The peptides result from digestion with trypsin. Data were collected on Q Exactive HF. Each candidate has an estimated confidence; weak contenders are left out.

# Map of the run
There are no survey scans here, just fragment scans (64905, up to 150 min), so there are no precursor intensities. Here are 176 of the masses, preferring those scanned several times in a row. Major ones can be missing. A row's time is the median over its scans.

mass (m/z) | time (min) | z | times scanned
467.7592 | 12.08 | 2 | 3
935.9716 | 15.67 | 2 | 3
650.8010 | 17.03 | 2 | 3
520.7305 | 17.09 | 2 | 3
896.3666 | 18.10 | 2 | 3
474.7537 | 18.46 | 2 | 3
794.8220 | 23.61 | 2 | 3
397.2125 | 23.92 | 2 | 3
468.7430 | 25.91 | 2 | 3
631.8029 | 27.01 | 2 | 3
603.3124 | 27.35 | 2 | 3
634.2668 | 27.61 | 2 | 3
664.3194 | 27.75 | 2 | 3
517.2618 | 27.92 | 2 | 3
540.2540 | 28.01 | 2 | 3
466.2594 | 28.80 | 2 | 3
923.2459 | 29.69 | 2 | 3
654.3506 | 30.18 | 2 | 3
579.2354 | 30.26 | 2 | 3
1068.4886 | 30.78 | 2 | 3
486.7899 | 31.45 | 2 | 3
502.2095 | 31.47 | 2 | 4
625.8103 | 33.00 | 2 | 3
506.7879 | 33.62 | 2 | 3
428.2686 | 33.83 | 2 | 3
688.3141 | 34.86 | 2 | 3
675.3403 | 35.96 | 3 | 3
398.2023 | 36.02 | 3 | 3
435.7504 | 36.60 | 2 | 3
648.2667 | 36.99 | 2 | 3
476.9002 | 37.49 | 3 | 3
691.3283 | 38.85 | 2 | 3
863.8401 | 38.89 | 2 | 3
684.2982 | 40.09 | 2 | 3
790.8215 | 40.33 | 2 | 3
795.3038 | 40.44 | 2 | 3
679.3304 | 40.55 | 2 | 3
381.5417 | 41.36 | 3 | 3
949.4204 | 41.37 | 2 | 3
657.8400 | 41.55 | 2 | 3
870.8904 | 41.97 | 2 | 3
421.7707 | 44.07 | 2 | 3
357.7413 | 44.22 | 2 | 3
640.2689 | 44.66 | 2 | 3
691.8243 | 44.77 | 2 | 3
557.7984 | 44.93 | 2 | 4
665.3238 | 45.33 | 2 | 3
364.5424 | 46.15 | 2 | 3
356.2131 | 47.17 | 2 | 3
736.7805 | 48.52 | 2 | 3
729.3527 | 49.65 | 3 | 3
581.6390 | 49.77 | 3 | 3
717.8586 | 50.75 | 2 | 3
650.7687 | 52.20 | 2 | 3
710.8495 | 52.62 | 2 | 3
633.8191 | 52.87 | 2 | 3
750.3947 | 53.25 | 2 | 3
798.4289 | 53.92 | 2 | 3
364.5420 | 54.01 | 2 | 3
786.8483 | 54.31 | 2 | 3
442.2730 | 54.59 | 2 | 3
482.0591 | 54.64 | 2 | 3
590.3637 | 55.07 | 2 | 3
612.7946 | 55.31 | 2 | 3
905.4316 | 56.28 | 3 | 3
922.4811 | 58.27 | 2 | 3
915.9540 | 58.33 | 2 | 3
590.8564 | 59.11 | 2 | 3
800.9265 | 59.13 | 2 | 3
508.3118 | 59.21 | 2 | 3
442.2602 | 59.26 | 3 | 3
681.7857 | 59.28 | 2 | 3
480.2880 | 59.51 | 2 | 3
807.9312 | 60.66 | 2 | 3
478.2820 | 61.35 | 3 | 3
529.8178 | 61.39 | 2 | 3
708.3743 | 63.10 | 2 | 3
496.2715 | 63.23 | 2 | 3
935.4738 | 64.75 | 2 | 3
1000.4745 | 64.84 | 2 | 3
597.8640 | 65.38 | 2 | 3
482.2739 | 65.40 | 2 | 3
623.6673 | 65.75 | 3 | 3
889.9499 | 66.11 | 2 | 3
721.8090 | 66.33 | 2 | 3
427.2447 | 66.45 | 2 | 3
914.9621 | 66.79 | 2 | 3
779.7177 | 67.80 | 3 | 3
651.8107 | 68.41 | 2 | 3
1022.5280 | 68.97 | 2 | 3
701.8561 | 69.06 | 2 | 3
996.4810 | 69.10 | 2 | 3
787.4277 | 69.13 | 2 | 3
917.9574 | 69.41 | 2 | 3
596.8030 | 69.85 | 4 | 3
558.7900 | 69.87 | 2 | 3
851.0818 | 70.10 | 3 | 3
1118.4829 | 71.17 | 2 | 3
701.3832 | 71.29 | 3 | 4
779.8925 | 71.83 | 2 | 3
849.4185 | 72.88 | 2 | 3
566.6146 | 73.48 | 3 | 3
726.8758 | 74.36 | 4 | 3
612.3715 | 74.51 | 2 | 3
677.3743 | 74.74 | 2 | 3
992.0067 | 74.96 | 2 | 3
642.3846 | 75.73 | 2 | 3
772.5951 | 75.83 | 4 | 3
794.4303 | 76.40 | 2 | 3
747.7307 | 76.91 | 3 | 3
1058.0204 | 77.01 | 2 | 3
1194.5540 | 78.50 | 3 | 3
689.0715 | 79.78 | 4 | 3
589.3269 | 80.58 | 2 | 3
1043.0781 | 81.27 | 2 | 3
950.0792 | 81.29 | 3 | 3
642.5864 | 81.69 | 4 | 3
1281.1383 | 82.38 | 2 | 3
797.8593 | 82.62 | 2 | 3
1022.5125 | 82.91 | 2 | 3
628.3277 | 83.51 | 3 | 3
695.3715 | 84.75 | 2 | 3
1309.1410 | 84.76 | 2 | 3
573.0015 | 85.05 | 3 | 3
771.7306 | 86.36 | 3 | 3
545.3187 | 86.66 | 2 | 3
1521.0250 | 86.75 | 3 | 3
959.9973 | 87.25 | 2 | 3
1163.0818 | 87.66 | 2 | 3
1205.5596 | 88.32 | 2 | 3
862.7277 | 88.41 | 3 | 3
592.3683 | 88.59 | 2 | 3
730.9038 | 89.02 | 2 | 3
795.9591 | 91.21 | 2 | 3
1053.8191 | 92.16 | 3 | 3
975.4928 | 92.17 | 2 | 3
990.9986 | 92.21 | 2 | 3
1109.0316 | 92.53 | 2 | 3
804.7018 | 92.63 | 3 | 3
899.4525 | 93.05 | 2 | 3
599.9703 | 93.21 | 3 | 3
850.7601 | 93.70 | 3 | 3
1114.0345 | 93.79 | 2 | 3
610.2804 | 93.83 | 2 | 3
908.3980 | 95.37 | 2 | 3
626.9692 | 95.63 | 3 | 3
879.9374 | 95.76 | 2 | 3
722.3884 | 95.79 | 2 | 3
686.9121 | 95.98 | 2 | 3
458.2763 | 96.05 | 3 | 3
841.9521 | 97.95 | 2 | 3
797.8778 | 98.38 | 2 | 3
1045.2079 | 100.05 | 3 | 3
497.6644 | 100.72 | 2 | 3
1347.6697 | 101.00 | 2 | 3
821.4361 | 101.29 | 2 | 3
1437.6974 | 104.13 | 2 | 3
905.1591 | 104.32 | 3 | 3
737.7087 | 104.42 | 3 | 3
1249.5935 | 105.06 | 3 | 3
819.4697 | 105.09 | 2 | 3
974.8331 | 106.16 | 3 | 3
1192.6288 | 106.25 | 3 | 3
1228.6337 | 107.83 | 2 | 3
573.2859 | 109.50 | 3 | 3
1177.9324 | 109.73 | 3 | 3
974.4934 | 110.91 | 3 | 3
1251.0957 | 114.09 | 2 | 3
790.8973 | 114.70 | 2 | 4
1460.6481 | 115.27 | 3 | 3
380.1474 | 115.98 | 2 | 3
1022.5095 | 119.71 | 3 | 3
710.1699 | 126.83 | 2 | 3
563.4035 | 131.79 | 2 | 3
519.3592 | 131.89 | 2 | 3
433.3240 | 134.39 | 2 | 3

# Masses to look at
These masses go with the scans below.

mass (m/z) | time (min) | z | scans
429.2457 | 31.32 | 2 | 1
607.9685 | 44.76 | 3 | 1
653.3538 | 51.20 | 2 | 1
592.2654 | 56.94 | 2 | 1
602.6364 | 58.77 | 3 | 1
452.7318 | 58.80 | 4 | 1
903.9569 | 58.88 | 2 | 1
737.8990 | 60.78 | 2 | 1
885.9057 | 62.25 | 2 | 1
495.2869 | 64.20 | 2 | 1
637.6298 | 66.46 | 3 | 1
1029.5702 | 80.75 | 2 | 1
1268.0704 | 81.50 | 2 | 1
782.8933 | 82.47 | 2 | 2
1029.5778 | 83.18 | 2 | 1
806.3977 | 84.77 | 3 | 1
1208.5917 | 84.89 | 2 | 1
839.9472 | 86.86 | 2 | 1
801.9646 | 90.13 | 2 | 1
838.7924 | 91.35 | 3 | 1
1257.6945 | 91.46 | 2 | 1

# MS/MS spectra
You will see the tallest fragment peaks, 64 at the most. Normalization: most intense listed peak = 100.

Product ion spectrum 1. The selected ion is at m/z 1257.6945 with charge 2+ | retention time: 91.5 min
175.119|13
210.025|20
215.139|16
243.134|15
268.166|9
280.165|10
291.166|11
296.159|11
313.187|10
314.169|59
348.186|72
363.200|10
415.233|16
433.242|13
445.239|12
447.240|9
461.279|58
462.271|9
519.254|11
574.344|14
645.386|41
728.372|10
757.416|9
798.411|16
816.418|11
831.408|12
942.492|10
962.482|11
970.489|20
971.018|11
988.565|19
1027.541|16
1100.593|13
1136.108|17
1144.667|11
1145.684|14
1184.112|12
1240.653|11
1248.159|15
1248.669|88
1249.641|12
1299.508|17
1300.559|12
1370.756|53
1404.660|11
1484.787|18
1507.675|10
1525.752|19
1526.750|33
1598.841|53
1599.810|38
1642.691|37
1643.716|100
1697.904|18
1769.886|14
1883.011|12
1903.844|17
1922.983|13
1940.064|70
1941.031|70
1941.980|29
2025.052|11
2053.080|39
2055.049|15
Rank 1: EIAFLGNAVNNPERPFVAILGGSK as its M+1 isotope, probability 0.90
Peak annotations:
  215.139 a2
  243.134 b2
  291.166 y3
  296.159 b3-H2O
  314.169 b3
  348.186 y4
  415.233 internal PFVA
  461.279 y5
  574.344 y6
  645.386 y7
  728.372 b7-NH3
  798.411 b8-H2O
  816.418 b8
  970.489 b18^2
  988.565 y10
  1100.593 y21^2
  1136.108 y22^2
  1144.667 y11
  1184.112 b23^2
  1240.653 b12
  1248.159 parent-H2O^2
  1248.669 parent-NH3^2
  1370.756 y13
  1484.787 y14
  1525.752 b14
  1526.750 b14 13C
  1598.841 y15
  1697.904 y16
  1769.886 b16
  1883.011 y18
  1922.983 b18-NH3
  1940.064 y19
  2053.080 b19

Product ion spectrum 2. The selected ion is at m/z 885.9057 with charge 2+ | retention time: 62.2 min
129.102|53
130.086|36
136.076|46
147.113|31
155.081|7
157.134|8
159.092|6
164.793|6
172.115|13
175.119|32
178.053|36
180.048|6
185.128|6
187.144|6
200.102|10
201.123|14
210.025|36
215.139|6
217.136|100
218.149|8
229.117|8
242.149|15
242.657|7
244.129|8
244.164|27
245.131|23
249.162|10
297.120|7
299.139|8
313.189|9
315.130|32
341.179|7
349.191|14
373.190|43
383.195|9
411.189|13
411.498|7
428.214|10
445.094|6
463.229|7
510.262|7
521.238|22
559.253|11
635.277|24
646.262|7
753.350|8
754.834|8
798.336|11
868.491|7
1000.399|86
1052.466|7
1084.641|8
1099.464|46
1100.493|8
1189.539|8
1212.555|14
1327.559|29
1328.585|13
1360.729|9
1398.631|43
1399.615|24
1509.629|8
Rank 1: MIQADLVDSYNGDMAK, probability 0.99
Peak annotations:
  129.102 y1-H2O
  130.086 y1-NH3
  136.076 imm Y
  147.113 y1
  200.102 internal QA
  201.123 y2-NH3
  217.136 a2
  218.149 y2
  229.117 internal DL
  242.149 internal IQ
  245.131 b2
  315.130 internal QAD
  349.191 y3
  373.190 b3
  428.214 internal IQAD
  521.238 y5
  559.253 b5
  635.277 y6
  754.834 y14-H2O^2
  798.336 y7
  1000.399 y9
  1099.464 y10
  1212.555 y11
  1327.559 y12
  1398.631 y13
  1509.629 y14-NH3

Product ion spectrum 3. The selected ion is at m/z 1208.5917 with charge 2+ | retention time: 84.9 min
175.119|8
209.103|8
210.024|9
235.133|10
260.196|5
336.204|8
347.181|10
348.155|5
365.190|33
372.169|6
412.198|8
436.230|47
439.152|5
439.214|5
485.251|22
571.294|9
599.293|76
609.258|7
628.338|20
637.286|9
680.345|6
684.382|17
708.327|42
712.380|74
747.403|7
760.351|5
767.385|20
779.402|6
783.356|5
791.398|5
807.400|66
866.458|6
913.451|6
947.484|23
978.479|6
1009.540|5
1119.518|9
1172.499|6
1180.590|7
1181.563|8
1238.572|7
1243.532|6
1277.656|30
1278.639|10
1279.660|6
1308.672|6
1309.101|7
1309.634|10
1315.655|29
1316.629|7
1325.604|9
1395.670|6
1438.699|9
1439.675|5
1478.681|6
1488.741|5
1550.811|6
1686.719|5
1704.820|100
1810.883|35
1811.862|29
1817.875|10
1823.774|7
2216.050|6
Rank 1: NLHAYIPEYPVGDAEDVAAMIK, probability 0.90
Peak annotations:
  209.103 internal HA
  260.196 y2
  347.181 b3-H2O
  365.190 b3
  372.169 internal HAY
  436.230 b4
  485.251 internal LHAY
  571.294 a5
  599.293 b5
  684.382 a6
  712.380 b6
  747.403 y7
  947.484 y9
  1119.518 y11
  1180.590 b10-H2O
  1181.563 b10-NH3
  1279.660 b11-H2O
  1315.655 y13
  1704.820 y16
  1817.875 y17

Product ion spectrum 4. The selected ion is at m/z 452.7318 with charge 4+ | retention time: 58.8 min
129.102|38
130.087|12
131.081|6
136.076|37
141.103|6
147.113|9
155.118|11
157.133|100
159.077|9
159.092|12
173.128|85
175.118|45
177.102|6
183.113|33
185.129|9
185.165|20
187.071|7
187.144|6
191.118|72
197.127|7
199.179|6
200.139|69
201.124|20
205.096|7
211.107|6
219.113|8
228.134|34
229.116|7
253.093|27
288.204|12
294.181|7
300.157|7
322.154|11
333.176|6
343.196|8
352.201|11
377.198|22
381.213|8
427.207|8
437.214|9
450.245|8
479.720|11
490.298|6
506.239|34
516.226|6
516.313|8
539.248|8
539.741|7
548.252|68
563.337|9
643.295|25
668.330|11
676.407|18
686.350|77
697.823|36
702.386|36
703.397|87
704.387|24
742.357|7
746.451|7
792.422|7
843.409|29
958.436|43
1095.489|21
Rank 1: ALNLDAIHDTVHEMAR as its M+2 isotope, probability 0.95
Peak annotations:
  157.133 a2
  175.118 y1
  185.129 b2
  322.154 y5^2
  377.198 y3
  427.207 y11^3
  437.214 internal DAIH
  479.720 y8^2
  506.239 y4
  539.248 y9-H2O^2
  539.741 y9-NH3^2
  548.252 y9^2
  643.295 y5
  697.823 y12^2
  742.357 y6
  843.409 y7
  958.436 y8
  1095.489 y9

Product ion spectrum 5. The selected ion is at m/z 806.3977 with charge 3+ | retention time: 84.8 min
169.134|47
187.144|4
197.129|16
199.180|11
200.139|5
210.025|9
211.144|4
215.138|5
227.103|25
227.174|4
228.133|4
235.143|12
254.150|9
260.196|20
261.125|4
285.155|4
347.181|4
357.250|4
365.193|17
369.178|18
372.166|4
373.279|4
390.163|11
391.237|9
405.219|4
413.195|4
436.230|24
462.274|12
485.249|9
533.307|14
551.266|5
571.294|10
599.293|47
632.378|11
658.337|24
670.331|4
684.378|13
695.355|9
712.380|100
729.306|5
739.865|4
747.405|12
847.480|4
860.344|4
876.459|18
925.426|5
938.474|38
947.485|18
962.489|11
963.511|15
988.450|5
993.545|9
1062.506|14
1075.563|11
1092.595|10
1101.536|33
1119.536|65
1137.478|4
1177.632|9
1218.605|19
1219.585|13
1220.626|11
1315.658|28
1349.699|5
Rank 1: NLHAYIPEYPVGDAEDVAAMIK as its M+1 isotope, probability 0.99
Peak annotations:
  169.134 internal PV-CO
  197.129 internal PV
  200.139 a2
  211.144 internal IP
  227.103 internal PE
  228.133 b2
  254.150 internal PVG
  260.196 y2
  261.125 internal YP
  347.181 b3-H2O
  365.193 b3
  369.178 internal PVGD
  372.166 internal HAY
  390.163 internal PEY
  391.237 y3
  405.219 b7^2
  436.230 b4
  462.274 y4
  485.249 internal LHAY
  533.307 y5
  551.266 b9^2
  571.294 a5
  599.293 b5
  632.378 y6
  658.337 y13^2
  684.378 a6
  695.355 b6-NH3
  712.380 b6
  739.865 y14^2
  747.405 y7
  876.459 y8
  938.474 b8
  947.485 y9
  1062.506 y10
  1101.536 b9
  1119.536 y11
  1218.605 y12
  1315.658 y13

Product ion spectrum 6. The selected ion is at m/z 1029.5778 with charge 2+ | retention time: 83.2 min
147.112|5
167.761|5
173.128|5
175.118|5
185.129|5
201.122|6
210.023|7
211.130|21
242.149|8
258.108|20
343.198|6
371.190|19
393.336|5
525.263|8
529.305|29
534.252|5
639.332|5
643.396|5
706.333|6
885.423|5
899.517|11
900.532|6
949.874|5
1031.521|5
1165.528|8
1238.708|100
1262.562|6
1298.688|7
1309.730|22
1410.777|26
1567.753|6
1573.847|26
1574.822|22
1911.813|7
Rank 1: IAGEIYTAPLEGTVLPGVTR as its M+1 isotope, probability 0.99
Peak annotations:
  173.128 internal TV-CO
  175.118 y1
  185.129 b2
  201.122 internal TV
  242.149 b3
  258.108 internal AGE
  343.198 a4
  371.190 b4
  529.305 y5
  899.517 y9
  1238.708 y12
  1298.688 b13-H2O
  1309.730 y13
  1410.777 y14
  1573.847 y15

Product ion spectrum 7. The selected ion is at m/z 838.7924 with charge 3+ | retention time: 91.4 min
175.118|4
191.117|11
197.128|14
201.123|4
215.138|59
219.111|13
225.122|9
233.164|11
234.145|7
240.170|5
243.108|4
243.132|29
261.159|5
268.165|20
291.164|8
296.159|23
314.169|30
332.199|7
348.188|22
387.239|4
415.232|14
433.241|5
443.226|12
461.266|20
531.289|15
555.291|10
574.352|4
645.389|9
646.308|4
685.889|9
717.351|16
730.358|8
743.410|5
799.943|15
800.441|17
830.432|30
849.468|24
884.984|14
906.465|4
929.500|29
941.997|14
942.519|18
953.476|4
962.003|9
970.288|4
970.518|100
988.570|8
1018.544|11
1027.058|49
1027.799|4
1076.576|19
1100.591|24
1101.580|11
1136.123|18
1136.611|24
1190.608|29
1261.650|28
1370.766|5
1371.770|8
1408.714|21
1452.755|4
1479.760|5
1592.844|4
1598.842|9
Rank 1: EIAFLGNAVNNPERPFVAILGGSK as its M+1 isotope, probability 0.99
Peak annotations:
  191.117 internal AF-CO
  215.138 a2
  219.111 internal AF
  225.122 b2-H2O
  233.164 internal FL-CO
  234.145 y2
  243.108 internal GNA
  243.132 b2
  261.159 internal FL
  291.164 y3
  296.159 b3-H2O
  314.169 b3
  348.188 y4
  415.232 internal PFVA
  443.226 b4-H2O
  461.266 y5
  574.352 y6
  645.389 y7
  685.889 y13^2
  799.943 y15^2
  800.441 y15^2 13C
  849.468 y16^2
  884.984 y17^2
  941.997 y18^2
  962.003 b18-NH3^2
  970.518 b18^2
  988.570 y10
  1018.544 b19-NH3^2
  1027.058 b19^2
  1100.591 y21^2
  1136.123 y22^2
  1370.766 y13
  1371.770 y13 13C
  1598.842 y15

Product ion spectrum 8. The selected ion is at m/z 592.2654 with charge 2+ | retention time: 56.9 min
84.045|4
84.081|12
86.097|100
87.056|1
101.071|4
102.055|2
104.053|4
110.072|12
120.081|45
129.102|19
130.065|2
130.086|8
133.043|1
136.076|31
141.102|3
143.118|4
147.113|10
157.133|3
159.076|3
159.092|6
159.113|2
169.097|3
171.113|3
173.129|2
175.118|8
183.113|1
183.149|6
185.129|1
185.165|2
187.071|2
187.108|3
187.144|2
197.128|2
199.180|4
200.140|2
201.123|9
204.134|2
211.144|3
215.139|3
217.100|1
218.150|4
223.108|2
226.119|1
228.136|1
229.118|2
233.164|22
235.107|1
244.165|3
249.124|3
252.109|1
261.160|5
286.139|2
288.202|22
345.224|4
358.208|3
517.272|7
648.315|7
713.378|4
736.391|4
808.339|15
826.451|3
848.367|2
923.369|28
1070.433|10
Rank 1: IFDC[Carbamidomethyl]MNDLR, probability 0.99
Peak annotations:
  86.097 imm L/I
  87.056 imm N
  104.053 imm M
  120.081 imm F
  133.043 imm C(cam)
  175.118 y1
  201.123 internal DL-CO
  229.118 internal DL
  233.164 a2
  261.160 b2
  288.202 y2
  517.272 y4
  648.315 y5
  808.339 y6
  923.369 y7
  1070.433 y8

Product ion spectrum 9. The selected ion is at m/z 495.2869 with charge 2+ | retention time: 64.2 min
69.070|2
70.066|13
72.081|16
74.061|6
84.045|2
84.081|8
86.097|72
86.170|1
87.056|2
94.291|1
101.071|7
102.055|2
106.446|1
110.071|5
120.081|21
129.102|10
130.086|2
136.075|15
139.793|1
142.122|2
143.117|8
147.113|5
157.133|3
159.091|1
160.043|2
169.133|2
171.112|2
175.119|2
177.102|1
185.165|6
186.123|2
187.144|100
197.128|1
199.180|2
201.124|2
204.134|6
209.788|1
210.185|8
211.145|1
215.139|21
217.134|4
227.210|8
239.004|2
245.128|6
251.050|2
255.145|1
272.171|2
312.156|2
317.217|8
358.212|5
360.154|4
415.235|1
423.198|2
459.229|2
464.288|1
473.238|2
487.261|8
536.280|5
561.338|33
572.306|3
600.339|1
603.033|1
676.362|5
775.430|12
Rank 1: TIVDPFLGK, probability 0.99
Peak annotations:
  70.066 imm P
  72.081 imm V
  74.061 a1
  84.081 imm K-NH3
  86.097 imm L/I
  120.081 imm F
  129.102 y1-H2O
  130.086 y1-NH3
  143.117 internal LG-CO
  147.113 y1
  171.112 internal LG
  186.123 y2-H2O
  187.144 a2
  197.128 b2-H2O
  204.134 y2
  215.139 b2
  217.134 internal PF-CO
  245.128 internal PF
  312.156 internal VDP
  317.217 y3
  358.212 internal PFL
  360.154 internal DPF
  415.235 internal PFLG
  464.288 y4
  473.238 internal DPFL
  561.338 y5
  676.362 y6
  775.430 y7

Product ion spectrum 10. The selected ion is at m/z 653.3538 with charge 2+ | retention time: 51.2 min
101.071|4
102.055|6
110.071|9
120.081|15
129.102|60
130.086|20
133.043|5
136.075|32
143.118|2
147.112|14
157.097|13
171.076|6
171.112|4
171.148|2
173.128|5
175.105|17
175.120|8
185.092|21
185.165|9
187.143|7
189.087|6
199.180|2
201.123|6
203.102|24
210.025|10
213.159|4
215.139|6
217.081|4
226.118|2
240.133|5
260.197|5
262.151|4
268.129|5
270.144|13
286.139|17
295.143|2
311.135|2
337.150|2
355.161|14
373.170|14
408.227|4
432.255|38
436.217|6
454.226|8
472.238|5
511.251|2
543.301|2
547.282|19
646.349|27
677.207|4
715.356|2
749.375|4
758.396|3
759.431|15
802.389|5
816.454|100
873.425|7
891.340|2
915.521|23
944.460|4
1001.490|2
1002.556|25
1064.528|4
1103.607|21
Rank 1: TTTSVGLVDGLSR, probability 0.99
Peak annotations:
  129.102 internal VG-CO
  143.118 internal GL-CO
  157.097 internal VG
  171.076 internal TS-H2O
  171.112 internal GL
  173.128 internal LS-CO
  175.105 a2
  175.120 y1
  185.092 b2-H2O
  185.165 internal LV-CO
  189.087 internal TS
  201.123 internal LS
  203.102 b2
  213.159 internal LV
  262.151 y2
  286.139 b3-H2O
  373.170 b4-H2O
  432.255 y4
  472.238 b5-H2O
  543.301 y11-H2O^2
  547.282 b6
  646.349 y6
  759.431 b8
  816.454 y8
  915.521 y9
  1002.556 y10
  1103.607 y11

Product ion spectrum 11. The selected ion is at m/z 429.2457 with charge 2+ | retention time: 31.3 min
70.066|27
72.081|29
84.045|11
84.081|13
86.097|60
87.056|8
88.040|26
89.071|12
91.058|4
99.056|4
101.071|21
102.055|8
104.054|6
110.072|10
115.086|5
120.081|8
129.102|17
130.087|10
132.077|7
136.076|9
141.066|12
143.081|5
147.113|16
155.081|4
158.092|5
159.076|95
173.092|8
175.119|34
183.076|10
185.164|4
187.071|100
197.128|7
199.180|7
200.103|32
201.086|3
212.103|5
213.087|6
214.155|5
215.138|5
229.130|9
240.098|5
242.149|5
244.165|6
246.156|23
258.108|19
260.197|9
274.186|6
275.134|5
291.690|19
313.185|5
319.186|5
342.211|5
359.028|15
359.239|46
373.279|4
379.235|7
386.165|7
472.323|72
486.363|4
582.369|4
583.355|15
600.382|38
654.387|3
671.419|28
Rank 1: DAAQIIAR, probability 0.99
Peak annotations:
  84.045 imm Q-NH3
  86.097 imm L/I
  88.040 a1
  101.071 imm Q
  115.086 internal AA-CO
  143.081 internal AA
  158.092 y1-NH3
  159.076 a2
  175.119 y1
  187.071 b2
  200.103 internal AQ
  214.155 internal QI-CO
  229.130 y2-NH3
  240.098 b3-H2O
  242.149 internal QI
  246.156 y2
  258.108 b3
  313.185 internal AQI
  342.211 y3-NH3
  359.239 y3
  386.165 b4
  472.323 y4
  583.355 y5-NH3
  600.382 y5
  654.387 y6-NH3
  671.419 y6

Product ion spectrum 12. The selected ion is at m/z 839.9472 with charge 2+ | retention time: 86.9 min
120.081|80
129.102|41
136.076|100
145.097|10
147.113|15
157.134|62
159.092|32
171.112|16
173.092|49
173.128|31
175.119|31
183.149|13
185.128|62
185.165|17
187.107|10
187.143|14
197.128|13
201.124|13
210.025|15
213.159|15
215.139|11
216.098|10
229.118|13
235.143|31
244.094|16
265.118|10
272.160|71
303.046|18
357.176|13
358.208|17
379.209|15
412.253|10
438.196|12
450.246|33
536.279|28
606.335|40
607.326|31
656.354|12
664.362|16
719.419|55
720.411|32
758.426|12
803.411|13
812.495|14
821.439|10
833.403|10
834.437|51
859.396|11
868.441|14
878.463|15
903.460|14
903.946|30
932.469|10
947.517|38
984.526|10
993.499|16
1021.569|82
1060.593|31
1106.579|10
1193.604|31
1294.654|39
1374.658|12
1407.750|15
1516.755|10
Rank 1: TAVITSIDSALAGFQGK, probability 0.90
Peak annotations:
  120.081 imm F
  129.102 y1-H2O
  145.097 a2
  147.113 y1
  173.092 b2
  187.107 y2-NH3
  272.160 b3
  536.279 y5
  607.326 y6
  720.411 y7
  878.463 y9
  993.499 y10
  1106.579 y11
  1193.604 y12
  1294.654 y13
  1407.750 y14

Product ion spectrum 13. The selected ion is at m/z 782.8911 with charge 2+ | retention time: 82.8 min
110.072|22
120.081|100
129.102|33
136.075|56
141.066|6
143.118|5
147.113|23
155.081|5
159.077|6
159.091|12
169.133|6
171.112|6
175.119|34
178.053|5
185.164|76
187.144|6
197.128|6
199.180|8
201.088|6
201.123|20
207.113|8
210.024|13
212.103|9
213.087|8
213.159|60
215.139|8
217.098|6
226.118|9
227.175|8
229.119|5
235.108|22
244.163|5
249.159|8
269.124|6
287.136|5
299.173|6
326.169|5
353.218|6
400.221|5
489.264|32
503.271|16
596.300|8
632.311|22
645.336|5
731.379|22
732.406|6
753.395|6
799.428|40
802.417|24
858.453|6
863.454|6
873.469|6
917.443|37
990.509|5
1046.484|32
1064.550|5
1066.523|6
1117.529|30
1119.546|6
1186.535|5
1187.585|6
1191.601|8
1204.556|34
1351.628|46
Rank 1: IVFTADDAVAWAER as its M+1 isotope, probability 0.99
Peak annotations:
  120.081 imm F
  143.118 internal AV-CO
  159.091 imm W
  171.112 internal AV
  175.119 y1
  185.164 a2
  201.088 internal AE
  213.159 b2
  287.136 y2-NH3
  632.311 y5
  731.379 y6
  802.417 y7
  917.443 y8
  1186.535 y11-H2O
  1204.556 y11
  1351.628 y12

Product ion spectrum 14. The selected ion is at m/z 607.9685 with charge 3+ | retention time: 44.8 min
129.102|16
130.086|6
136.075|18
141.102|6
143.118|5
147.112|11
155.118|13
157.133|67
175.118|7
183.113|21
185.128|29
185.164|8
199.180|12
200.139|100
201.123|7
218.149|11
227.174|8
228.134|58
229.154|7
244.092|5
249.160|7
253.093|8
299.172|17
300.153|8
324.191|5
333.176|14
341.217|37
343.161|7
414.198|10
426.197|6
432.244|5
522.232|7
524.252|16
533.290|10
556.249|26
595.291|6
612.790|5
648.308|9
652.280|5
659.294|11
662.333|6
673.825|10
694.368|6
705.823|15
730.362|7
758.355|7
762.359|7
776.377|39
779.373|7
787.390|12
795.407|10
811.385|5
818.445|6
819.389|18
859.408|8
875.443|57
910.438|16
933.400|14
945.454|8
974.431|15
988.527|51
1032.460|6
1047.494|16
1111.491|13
Rank 1: ALNLDAIHDTVHEM[Oxidation]AR, probability 0.99
Peak annotations:
  157.133 a2
  175.118 y1
  185.128 b2
  299.172 b3
  300.153 internal LDA
  343.161 internal NLD
  414.198 internal NLDA
  522.232 y4
  524.252 b10-NH3^2
  556.249 y9^2
  595.291 y5-CH4SO
  612.790 y10^2
  648.308 y11^2
  659.294 y5
  673.825 y12-CH4SO^2
  694.368 b7-NH3
  705.823 y12^2
  730.362 y13-CH4SO^2
  758.355 y6
  762.359 y13^2
  787.390 y14-CH4SO^2
  795.407 y7-CH4SO
  819.389 y14^2
  859.408 y7
  910.438 y8-CH4SO
  974.431 y8
  1047.494 y9-CH4SO
  1111.491 y9
Looks chimeric with: NLLVNETVDAK (2+, m/z 608.33): y1 147.112, y2 218.149, b2 228.134, y3 333.176, b3 341.217, y4 432.244, y5 533.290, y6 662.333, y7 776.377, y8 875.443, y9 988.527

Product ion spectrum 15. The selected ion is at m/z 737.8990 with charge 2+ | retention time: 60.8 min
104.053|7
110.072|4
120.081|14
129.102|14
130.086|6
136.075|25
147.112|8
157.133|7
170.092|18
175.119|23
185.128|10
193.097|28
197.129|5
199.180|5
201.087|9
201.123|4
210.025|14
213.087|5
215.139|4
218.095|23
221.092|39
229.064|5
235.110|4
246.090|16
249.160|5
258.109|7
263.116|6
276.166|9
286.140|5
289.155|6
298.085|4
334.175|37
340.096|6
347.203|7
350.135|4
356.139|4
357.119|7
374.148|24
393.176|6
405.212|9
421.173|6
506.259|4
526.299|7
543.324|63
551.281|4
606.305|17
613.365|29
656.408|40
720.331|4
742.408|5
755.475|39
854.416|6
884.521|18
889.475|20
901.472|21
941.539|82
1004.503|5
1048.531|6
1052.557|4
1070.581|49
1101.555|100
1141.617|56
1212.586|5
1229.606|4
Rank 1: GYIAEGEVLPVATR, probability 0.99
Peak annotations:
  136.075 imm Y
  157.133 internal IA-CO
  175.119 y1
  185.128 internal IA
  193.097 a2
  197.129 internal PV
  201.087 internal AE
  221.092 b2
  258.109 internal AEG
  276.166 y2
  286.140 internal GEV
  334.175 b3
  347.203 y3
  405.212 b4
  526.299 y5-NH3
  543.324 y5
  656.408 y6
  755.475 y7
  884.521 y8
  941.539 y9
  1070.581 y10
  1141.617 y11
Looks chimeric with: NMQPDFEPVIER (2+, m/z 737.85): b2 246.090, b3 374.148, y5 613.365, y6 742.408, y7 889.475, y8 1004.503, y9 1101.555, y10 1229.606

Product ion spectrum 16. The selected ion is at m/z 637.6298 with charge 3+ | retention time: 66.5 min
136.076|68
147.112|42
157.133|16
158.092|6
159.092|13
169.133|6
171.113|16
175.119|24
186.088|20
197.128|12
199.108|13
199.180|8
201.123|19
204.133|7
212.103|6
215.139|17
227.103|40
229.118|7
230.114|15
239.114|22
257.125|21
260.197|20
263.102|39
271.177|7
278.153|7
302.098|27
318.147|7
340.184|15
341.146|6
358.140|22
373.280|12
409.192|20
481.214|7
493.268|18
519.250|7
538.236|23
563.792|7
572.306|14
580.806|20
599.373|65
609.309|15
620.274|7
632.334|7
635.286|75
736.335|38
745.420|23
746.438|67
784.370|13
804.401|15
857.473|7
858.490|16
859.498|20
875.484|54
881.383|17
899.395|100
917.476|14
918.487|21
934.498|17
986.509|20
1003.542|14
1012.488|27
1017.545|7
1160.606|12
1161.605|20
Rank 1: THNQGVFDIYTPEMMK, probability 0.99
Peak annotations:
  136.076 imm Y
  147.112 y1
  239.114 b2
  278.153 y2
  318.147 y5^2
  358.140 internal PEM
  409.192 y3
  481.214 b4
  538.236 b5
  620.274 b6-NH3
  635.286 y5
  736.335 y6
  784.370 b7
  881.383 b8-H2O
  899.395 b8
  1012.488 b9

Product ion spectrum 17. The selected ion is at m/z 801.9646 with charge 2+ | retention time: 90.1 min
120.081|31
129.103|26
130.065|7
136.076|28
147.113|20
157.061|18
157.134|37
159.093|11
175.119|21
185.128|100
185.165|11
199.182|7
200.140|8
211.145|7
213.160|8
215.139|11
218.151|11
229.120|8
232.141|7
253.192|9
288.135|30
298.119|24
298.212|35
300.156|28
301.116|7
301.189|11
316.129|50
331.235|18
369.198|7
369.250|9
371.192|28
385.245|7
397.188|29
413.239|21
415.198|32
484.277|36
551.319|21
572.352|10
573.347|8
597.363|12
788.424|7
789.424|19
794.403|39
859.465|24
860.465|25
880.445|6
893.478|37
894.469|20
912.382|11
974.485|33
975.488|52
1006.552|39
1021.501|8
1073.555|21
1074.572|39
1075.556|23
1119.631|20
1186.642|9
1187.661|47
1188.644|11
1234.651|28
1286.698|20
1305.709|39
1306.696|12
Rank 1: IAIADILVNEGYIAK, probability 0.90
Peak annotations:
  129.103 y1-H2O
  136.076 imm Y
  147.113 y1
  157.134 a2
  185.128 b2
  200.140 y2-H2O
  218.151 y2
  298.212 b3
  300.156 internal IAD
  301.116 internal NEG
  331.235 y3
  369.250 b4
  371.192 internal AIAD
  413.239 internal IADI
  484.277 b5
  551.319 y5
  597.363 b6
  794.403 y7
  893.478 y8
  1006.552 y9
  1119.631 y10
  1305.709 y12
Looks chimeric with: EWVIVDATDQVLGR (2+, m/z 800.92): y1 175.119, y2 232.141, b2 316.129, b3 415.198, y5 572.352, y7 788.424, y8 859.465, y9 974.485, y10 1073.555, y11 1186.642

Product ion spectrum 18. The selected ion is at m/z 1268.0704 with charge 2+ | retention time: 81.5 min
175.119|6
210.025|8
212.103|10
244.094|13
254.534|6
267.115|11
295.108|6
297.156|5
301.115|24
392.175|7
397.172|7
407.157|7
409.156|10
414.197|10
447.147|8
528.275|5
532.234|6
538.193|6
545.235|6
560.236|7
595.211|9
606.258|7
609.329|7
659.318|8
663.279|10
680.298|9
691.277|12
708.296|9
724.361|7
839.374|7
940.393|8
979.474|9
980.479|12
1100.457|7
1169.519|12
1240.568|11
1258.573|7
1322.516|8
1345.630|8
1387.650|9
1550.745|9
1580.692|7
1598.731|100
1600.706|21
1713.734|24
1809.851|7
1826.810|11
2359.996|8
Rank 1: MYNEGILDPNFATQTDDDYIAK as its M+1 isotope, probability 0.90
Peak annotations:
  212.103 internal PN
  244.094 internal NE
  267.115 a2
  295.108 b2
  409.156 b3
  414.197 internal NEGI
  538.193 b4
  595.211 b5
  609.329 y5
  680.298 a6
  691.277 b6-NH3
  708.296 b6
  724.361 y6
  839.374 y7
  1169.519 y10
  1240.568 y11
  1258.573 parent-H2O^2
  1387.650 y12
  1580.692 y14-H2O
  1598.731 y14
  1713.734 y15
  1809.851 y16-NH3
  1826.810 y16

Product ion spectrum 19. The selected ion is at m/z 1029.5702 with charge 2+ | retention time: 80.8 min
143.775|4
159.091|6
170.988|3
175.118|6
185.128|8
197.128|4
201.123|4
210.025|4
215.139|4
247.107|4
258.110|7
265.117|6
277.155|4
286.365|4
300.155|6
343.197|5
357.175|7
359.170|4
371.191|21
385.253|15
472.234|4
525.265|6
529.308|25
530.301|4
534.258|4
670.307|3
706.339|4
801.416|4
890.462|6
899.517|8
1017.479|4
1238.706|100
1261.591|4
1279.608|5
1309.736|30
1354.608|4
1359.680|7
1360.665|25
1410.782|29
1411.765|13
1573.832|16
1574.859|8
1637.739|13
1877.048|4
Rank 1: IAGEIYTAPLEGTVLPGVTR as its M+1 isotope, probability 0.90
Peak annotations:
  175.118 y1
  185.128 b2
  201.123 internal TV
  247.107 internal YT-H2O
  258.110 internal AGE
  265.117 internal YT
  277.155 internal IY
  300.155 internal GEI
  343.197 a4
  371.191 b4
  529.308 y5
  801.416 b8-H2O
  899.517 y9
  1238.706 y12
  1309.736 y13
  1410.782 y14
  1573.832 y15

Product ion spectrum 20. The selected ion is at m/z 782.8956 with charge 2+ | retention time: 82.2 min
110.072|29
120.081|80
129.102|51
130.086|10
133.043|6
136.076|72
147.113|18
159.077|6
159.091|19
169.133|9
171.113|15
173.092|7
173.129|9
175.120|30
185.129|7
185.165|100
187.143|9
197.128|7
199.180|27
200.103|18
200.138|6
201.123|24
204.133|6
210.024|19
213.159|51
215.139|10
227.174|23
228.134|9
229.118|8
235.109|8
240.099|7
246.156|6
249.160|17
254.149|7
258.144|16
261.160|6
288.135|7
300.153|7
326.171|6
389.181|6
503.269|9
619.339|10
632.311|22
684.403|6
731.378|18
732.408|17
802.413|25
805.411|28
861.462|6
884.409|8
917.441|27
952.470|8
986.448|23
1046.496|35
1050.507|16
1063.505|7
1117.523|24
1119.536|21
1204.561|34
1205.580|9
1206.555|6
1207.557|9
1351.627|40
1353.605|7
Rank 1: IVFTADDAVAWAER as its M+1 isotope, probability 0.99
Peak annotations:
  120.081 imm F
  159.091 imm W
  175.120 y1
  185.165 a2
  213.159 b2
  632.311 y5
  731.378 y6
  802.413 y7
  917.441 y8
  1204.561 y11
  1351.627 y12

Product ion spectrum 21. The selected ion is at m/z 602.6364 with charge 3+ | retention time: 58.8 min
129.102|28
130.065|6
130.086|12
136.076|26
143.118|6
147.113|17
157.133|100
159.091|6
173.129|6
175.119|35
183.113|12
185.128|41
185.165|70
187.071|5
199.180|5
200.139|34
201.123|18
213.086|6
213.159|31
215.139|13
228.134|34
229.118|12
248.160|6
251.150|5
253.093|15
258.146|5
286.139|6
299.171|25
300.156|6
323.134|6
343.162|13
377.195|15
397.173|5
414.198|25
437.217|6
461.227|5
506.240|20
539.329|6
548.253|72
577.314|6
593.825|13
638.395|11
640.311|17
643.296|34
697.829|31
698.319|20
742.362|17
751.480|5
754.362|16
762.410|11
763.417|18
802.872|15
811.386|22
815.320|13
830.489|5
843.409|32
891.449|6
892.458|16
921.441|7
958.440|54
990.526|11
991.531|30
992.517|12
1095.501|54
Against scan 14, the neutral mass is about 16.00 Da lighter. Recurring here: scan 14's b2, b3 and y1. Shifted by that mass: that scan's y4 to 506.240, y5 to 643.296, y6 to 742.362, y7 to 843.409, y8 to 958.440.
Rank 1: ALNLDAIHDTVHEMAR, probability 0.99
Peak annotations:
  157.133 a2
  173.129 internal TV-CO
  175.119 y1
  183.113 internal TV-H2O
  185.128 b2
  187.071 internal DA
  200.139 internal LN-CO
  201.123 internal TV
  228.134 internal LN
  229.118 internal LD
  251.150 internal IH
  253.093 internal HD
  299.171 b3
  300.156 internal LDA
  343.162 internal NLD
  377.195 y3
  414.198 internal NLDA
  437.217 internal DAIH
  506.240 y4
  548.253 y9^2
  640.311 y11^2
  643.296 y5
  697.829 y12^2
  742.362 y6
  754.362 y13^2
  802.872 y14-NH3^2
  811.386 y14^2
  843.409 y7
  958.440 y8
  1095.501 y9

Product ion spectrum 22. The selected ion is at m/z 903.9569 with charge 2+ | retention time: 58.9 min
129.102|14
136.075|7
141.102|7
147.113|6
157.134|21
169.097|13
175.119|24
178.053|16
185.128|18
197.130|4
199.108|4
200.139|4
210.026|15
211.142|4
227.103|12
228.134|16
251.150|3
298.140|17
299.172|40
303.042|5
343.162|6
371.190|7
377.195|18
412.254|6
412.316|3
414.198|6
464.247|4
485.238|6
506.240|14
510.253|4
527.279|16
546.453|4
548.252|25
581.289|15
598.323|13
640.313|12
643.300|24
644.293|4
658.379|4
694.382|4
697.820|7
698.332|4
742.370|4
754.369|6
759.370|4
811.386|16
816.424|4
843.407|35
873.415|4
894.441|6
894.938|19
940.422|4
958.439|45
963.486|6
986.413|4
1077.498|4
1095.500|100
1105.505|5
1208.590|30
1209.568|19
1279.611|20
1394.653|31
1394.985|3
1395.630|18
Rank 1: ALNLDAIHDTVHEMAR as its M+1 isotope, probability 0.99
Peak annotations:
  157.134 a2
  175.119 y1
  185.128 b2
  200.139 internal LN-CO
  228.134 internal LN
  251.150 internal IH
  299.172 b3
  343.162 internal NLD
  377.195 y3
  412.254 b4
  414.198 internal NLDA
  506.240 y4
  510.253 b5-NH3
  527.279 b5
  548.252 y9^2
  581.289 b6-NH3
  598.323 b6
  640.313 y11^2
  643.300 y5
  694.382 b7-NH3
  697.820 y12^2
  742.370 y6
  754.369 y13^2
  811.386 y14^2
  843.407 y7
  894.441 parent-H2O^2
  894.938 parent-NH3^2
  940.422 y8-H2O
  958.439 y8
  963.486 b9
  1077.498 y9-H2O
  1095.500 y9
  1208.590 y10
  1279.611 y11
  1394.653 y12

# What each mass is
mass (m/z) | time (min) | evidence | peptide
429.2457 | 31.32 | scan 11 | DAAQIIAR
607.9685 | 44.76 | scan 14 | ALNLDAIHDTVHEM[Oxidation]AR
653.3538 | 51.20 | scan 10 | TTTSVGLVDGLSR
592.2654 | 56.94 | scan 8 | IFDC[Carbamidomethyl]MNDLR
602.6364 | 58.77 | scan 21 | ALNLDAIHDTVHEMAR
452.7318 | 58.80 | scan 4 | ALNLDAIHDTVHEMAR as its M+2 isotope
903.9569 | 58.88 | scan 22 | ALNLDAIHDTVHEMAR as its M+1 isotope
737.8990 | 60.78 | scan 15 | GYIAEGEVLPVATR
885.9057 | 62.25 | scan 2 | MIQADLVDSYNGDMAK
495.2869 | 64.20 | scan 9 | TIVDPFLGK
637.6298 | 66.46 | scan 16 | THNQGVFDIYTPEMMK
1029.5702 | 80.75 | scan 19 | IAGEIYTAPLEGTVLPGVTR as its M+1 isotope
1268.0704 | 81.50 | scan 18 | MYNEGILDPNFATQTDDDYIAK as its M+1 isotope
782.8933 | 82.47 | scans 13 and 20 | IVFTADDAVAWAER as its M+1 isotope
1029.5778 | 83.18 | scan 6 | IAGEIYTAPLEGTVLPGVTR as its M+1 isotope
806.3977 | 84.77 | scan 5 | NLHAYIPEYPVGDAEDVAAMIK as its M+1 isotope
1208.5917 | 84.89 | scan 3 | NLHAYIPEYPVGDAEDVAAMIK
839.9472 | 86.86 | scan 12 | TAVITSIDSALAGFQGK
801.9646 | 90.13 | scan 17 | IAIADILVNEGYIAK
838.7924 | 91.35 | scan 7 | EIAFLGNAVNNPERPFVAILGGSK as its M+1 isotope
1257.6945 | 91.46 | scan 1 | EIAFLGNAVNNPERPFVAILGGSK as its M+1 isotope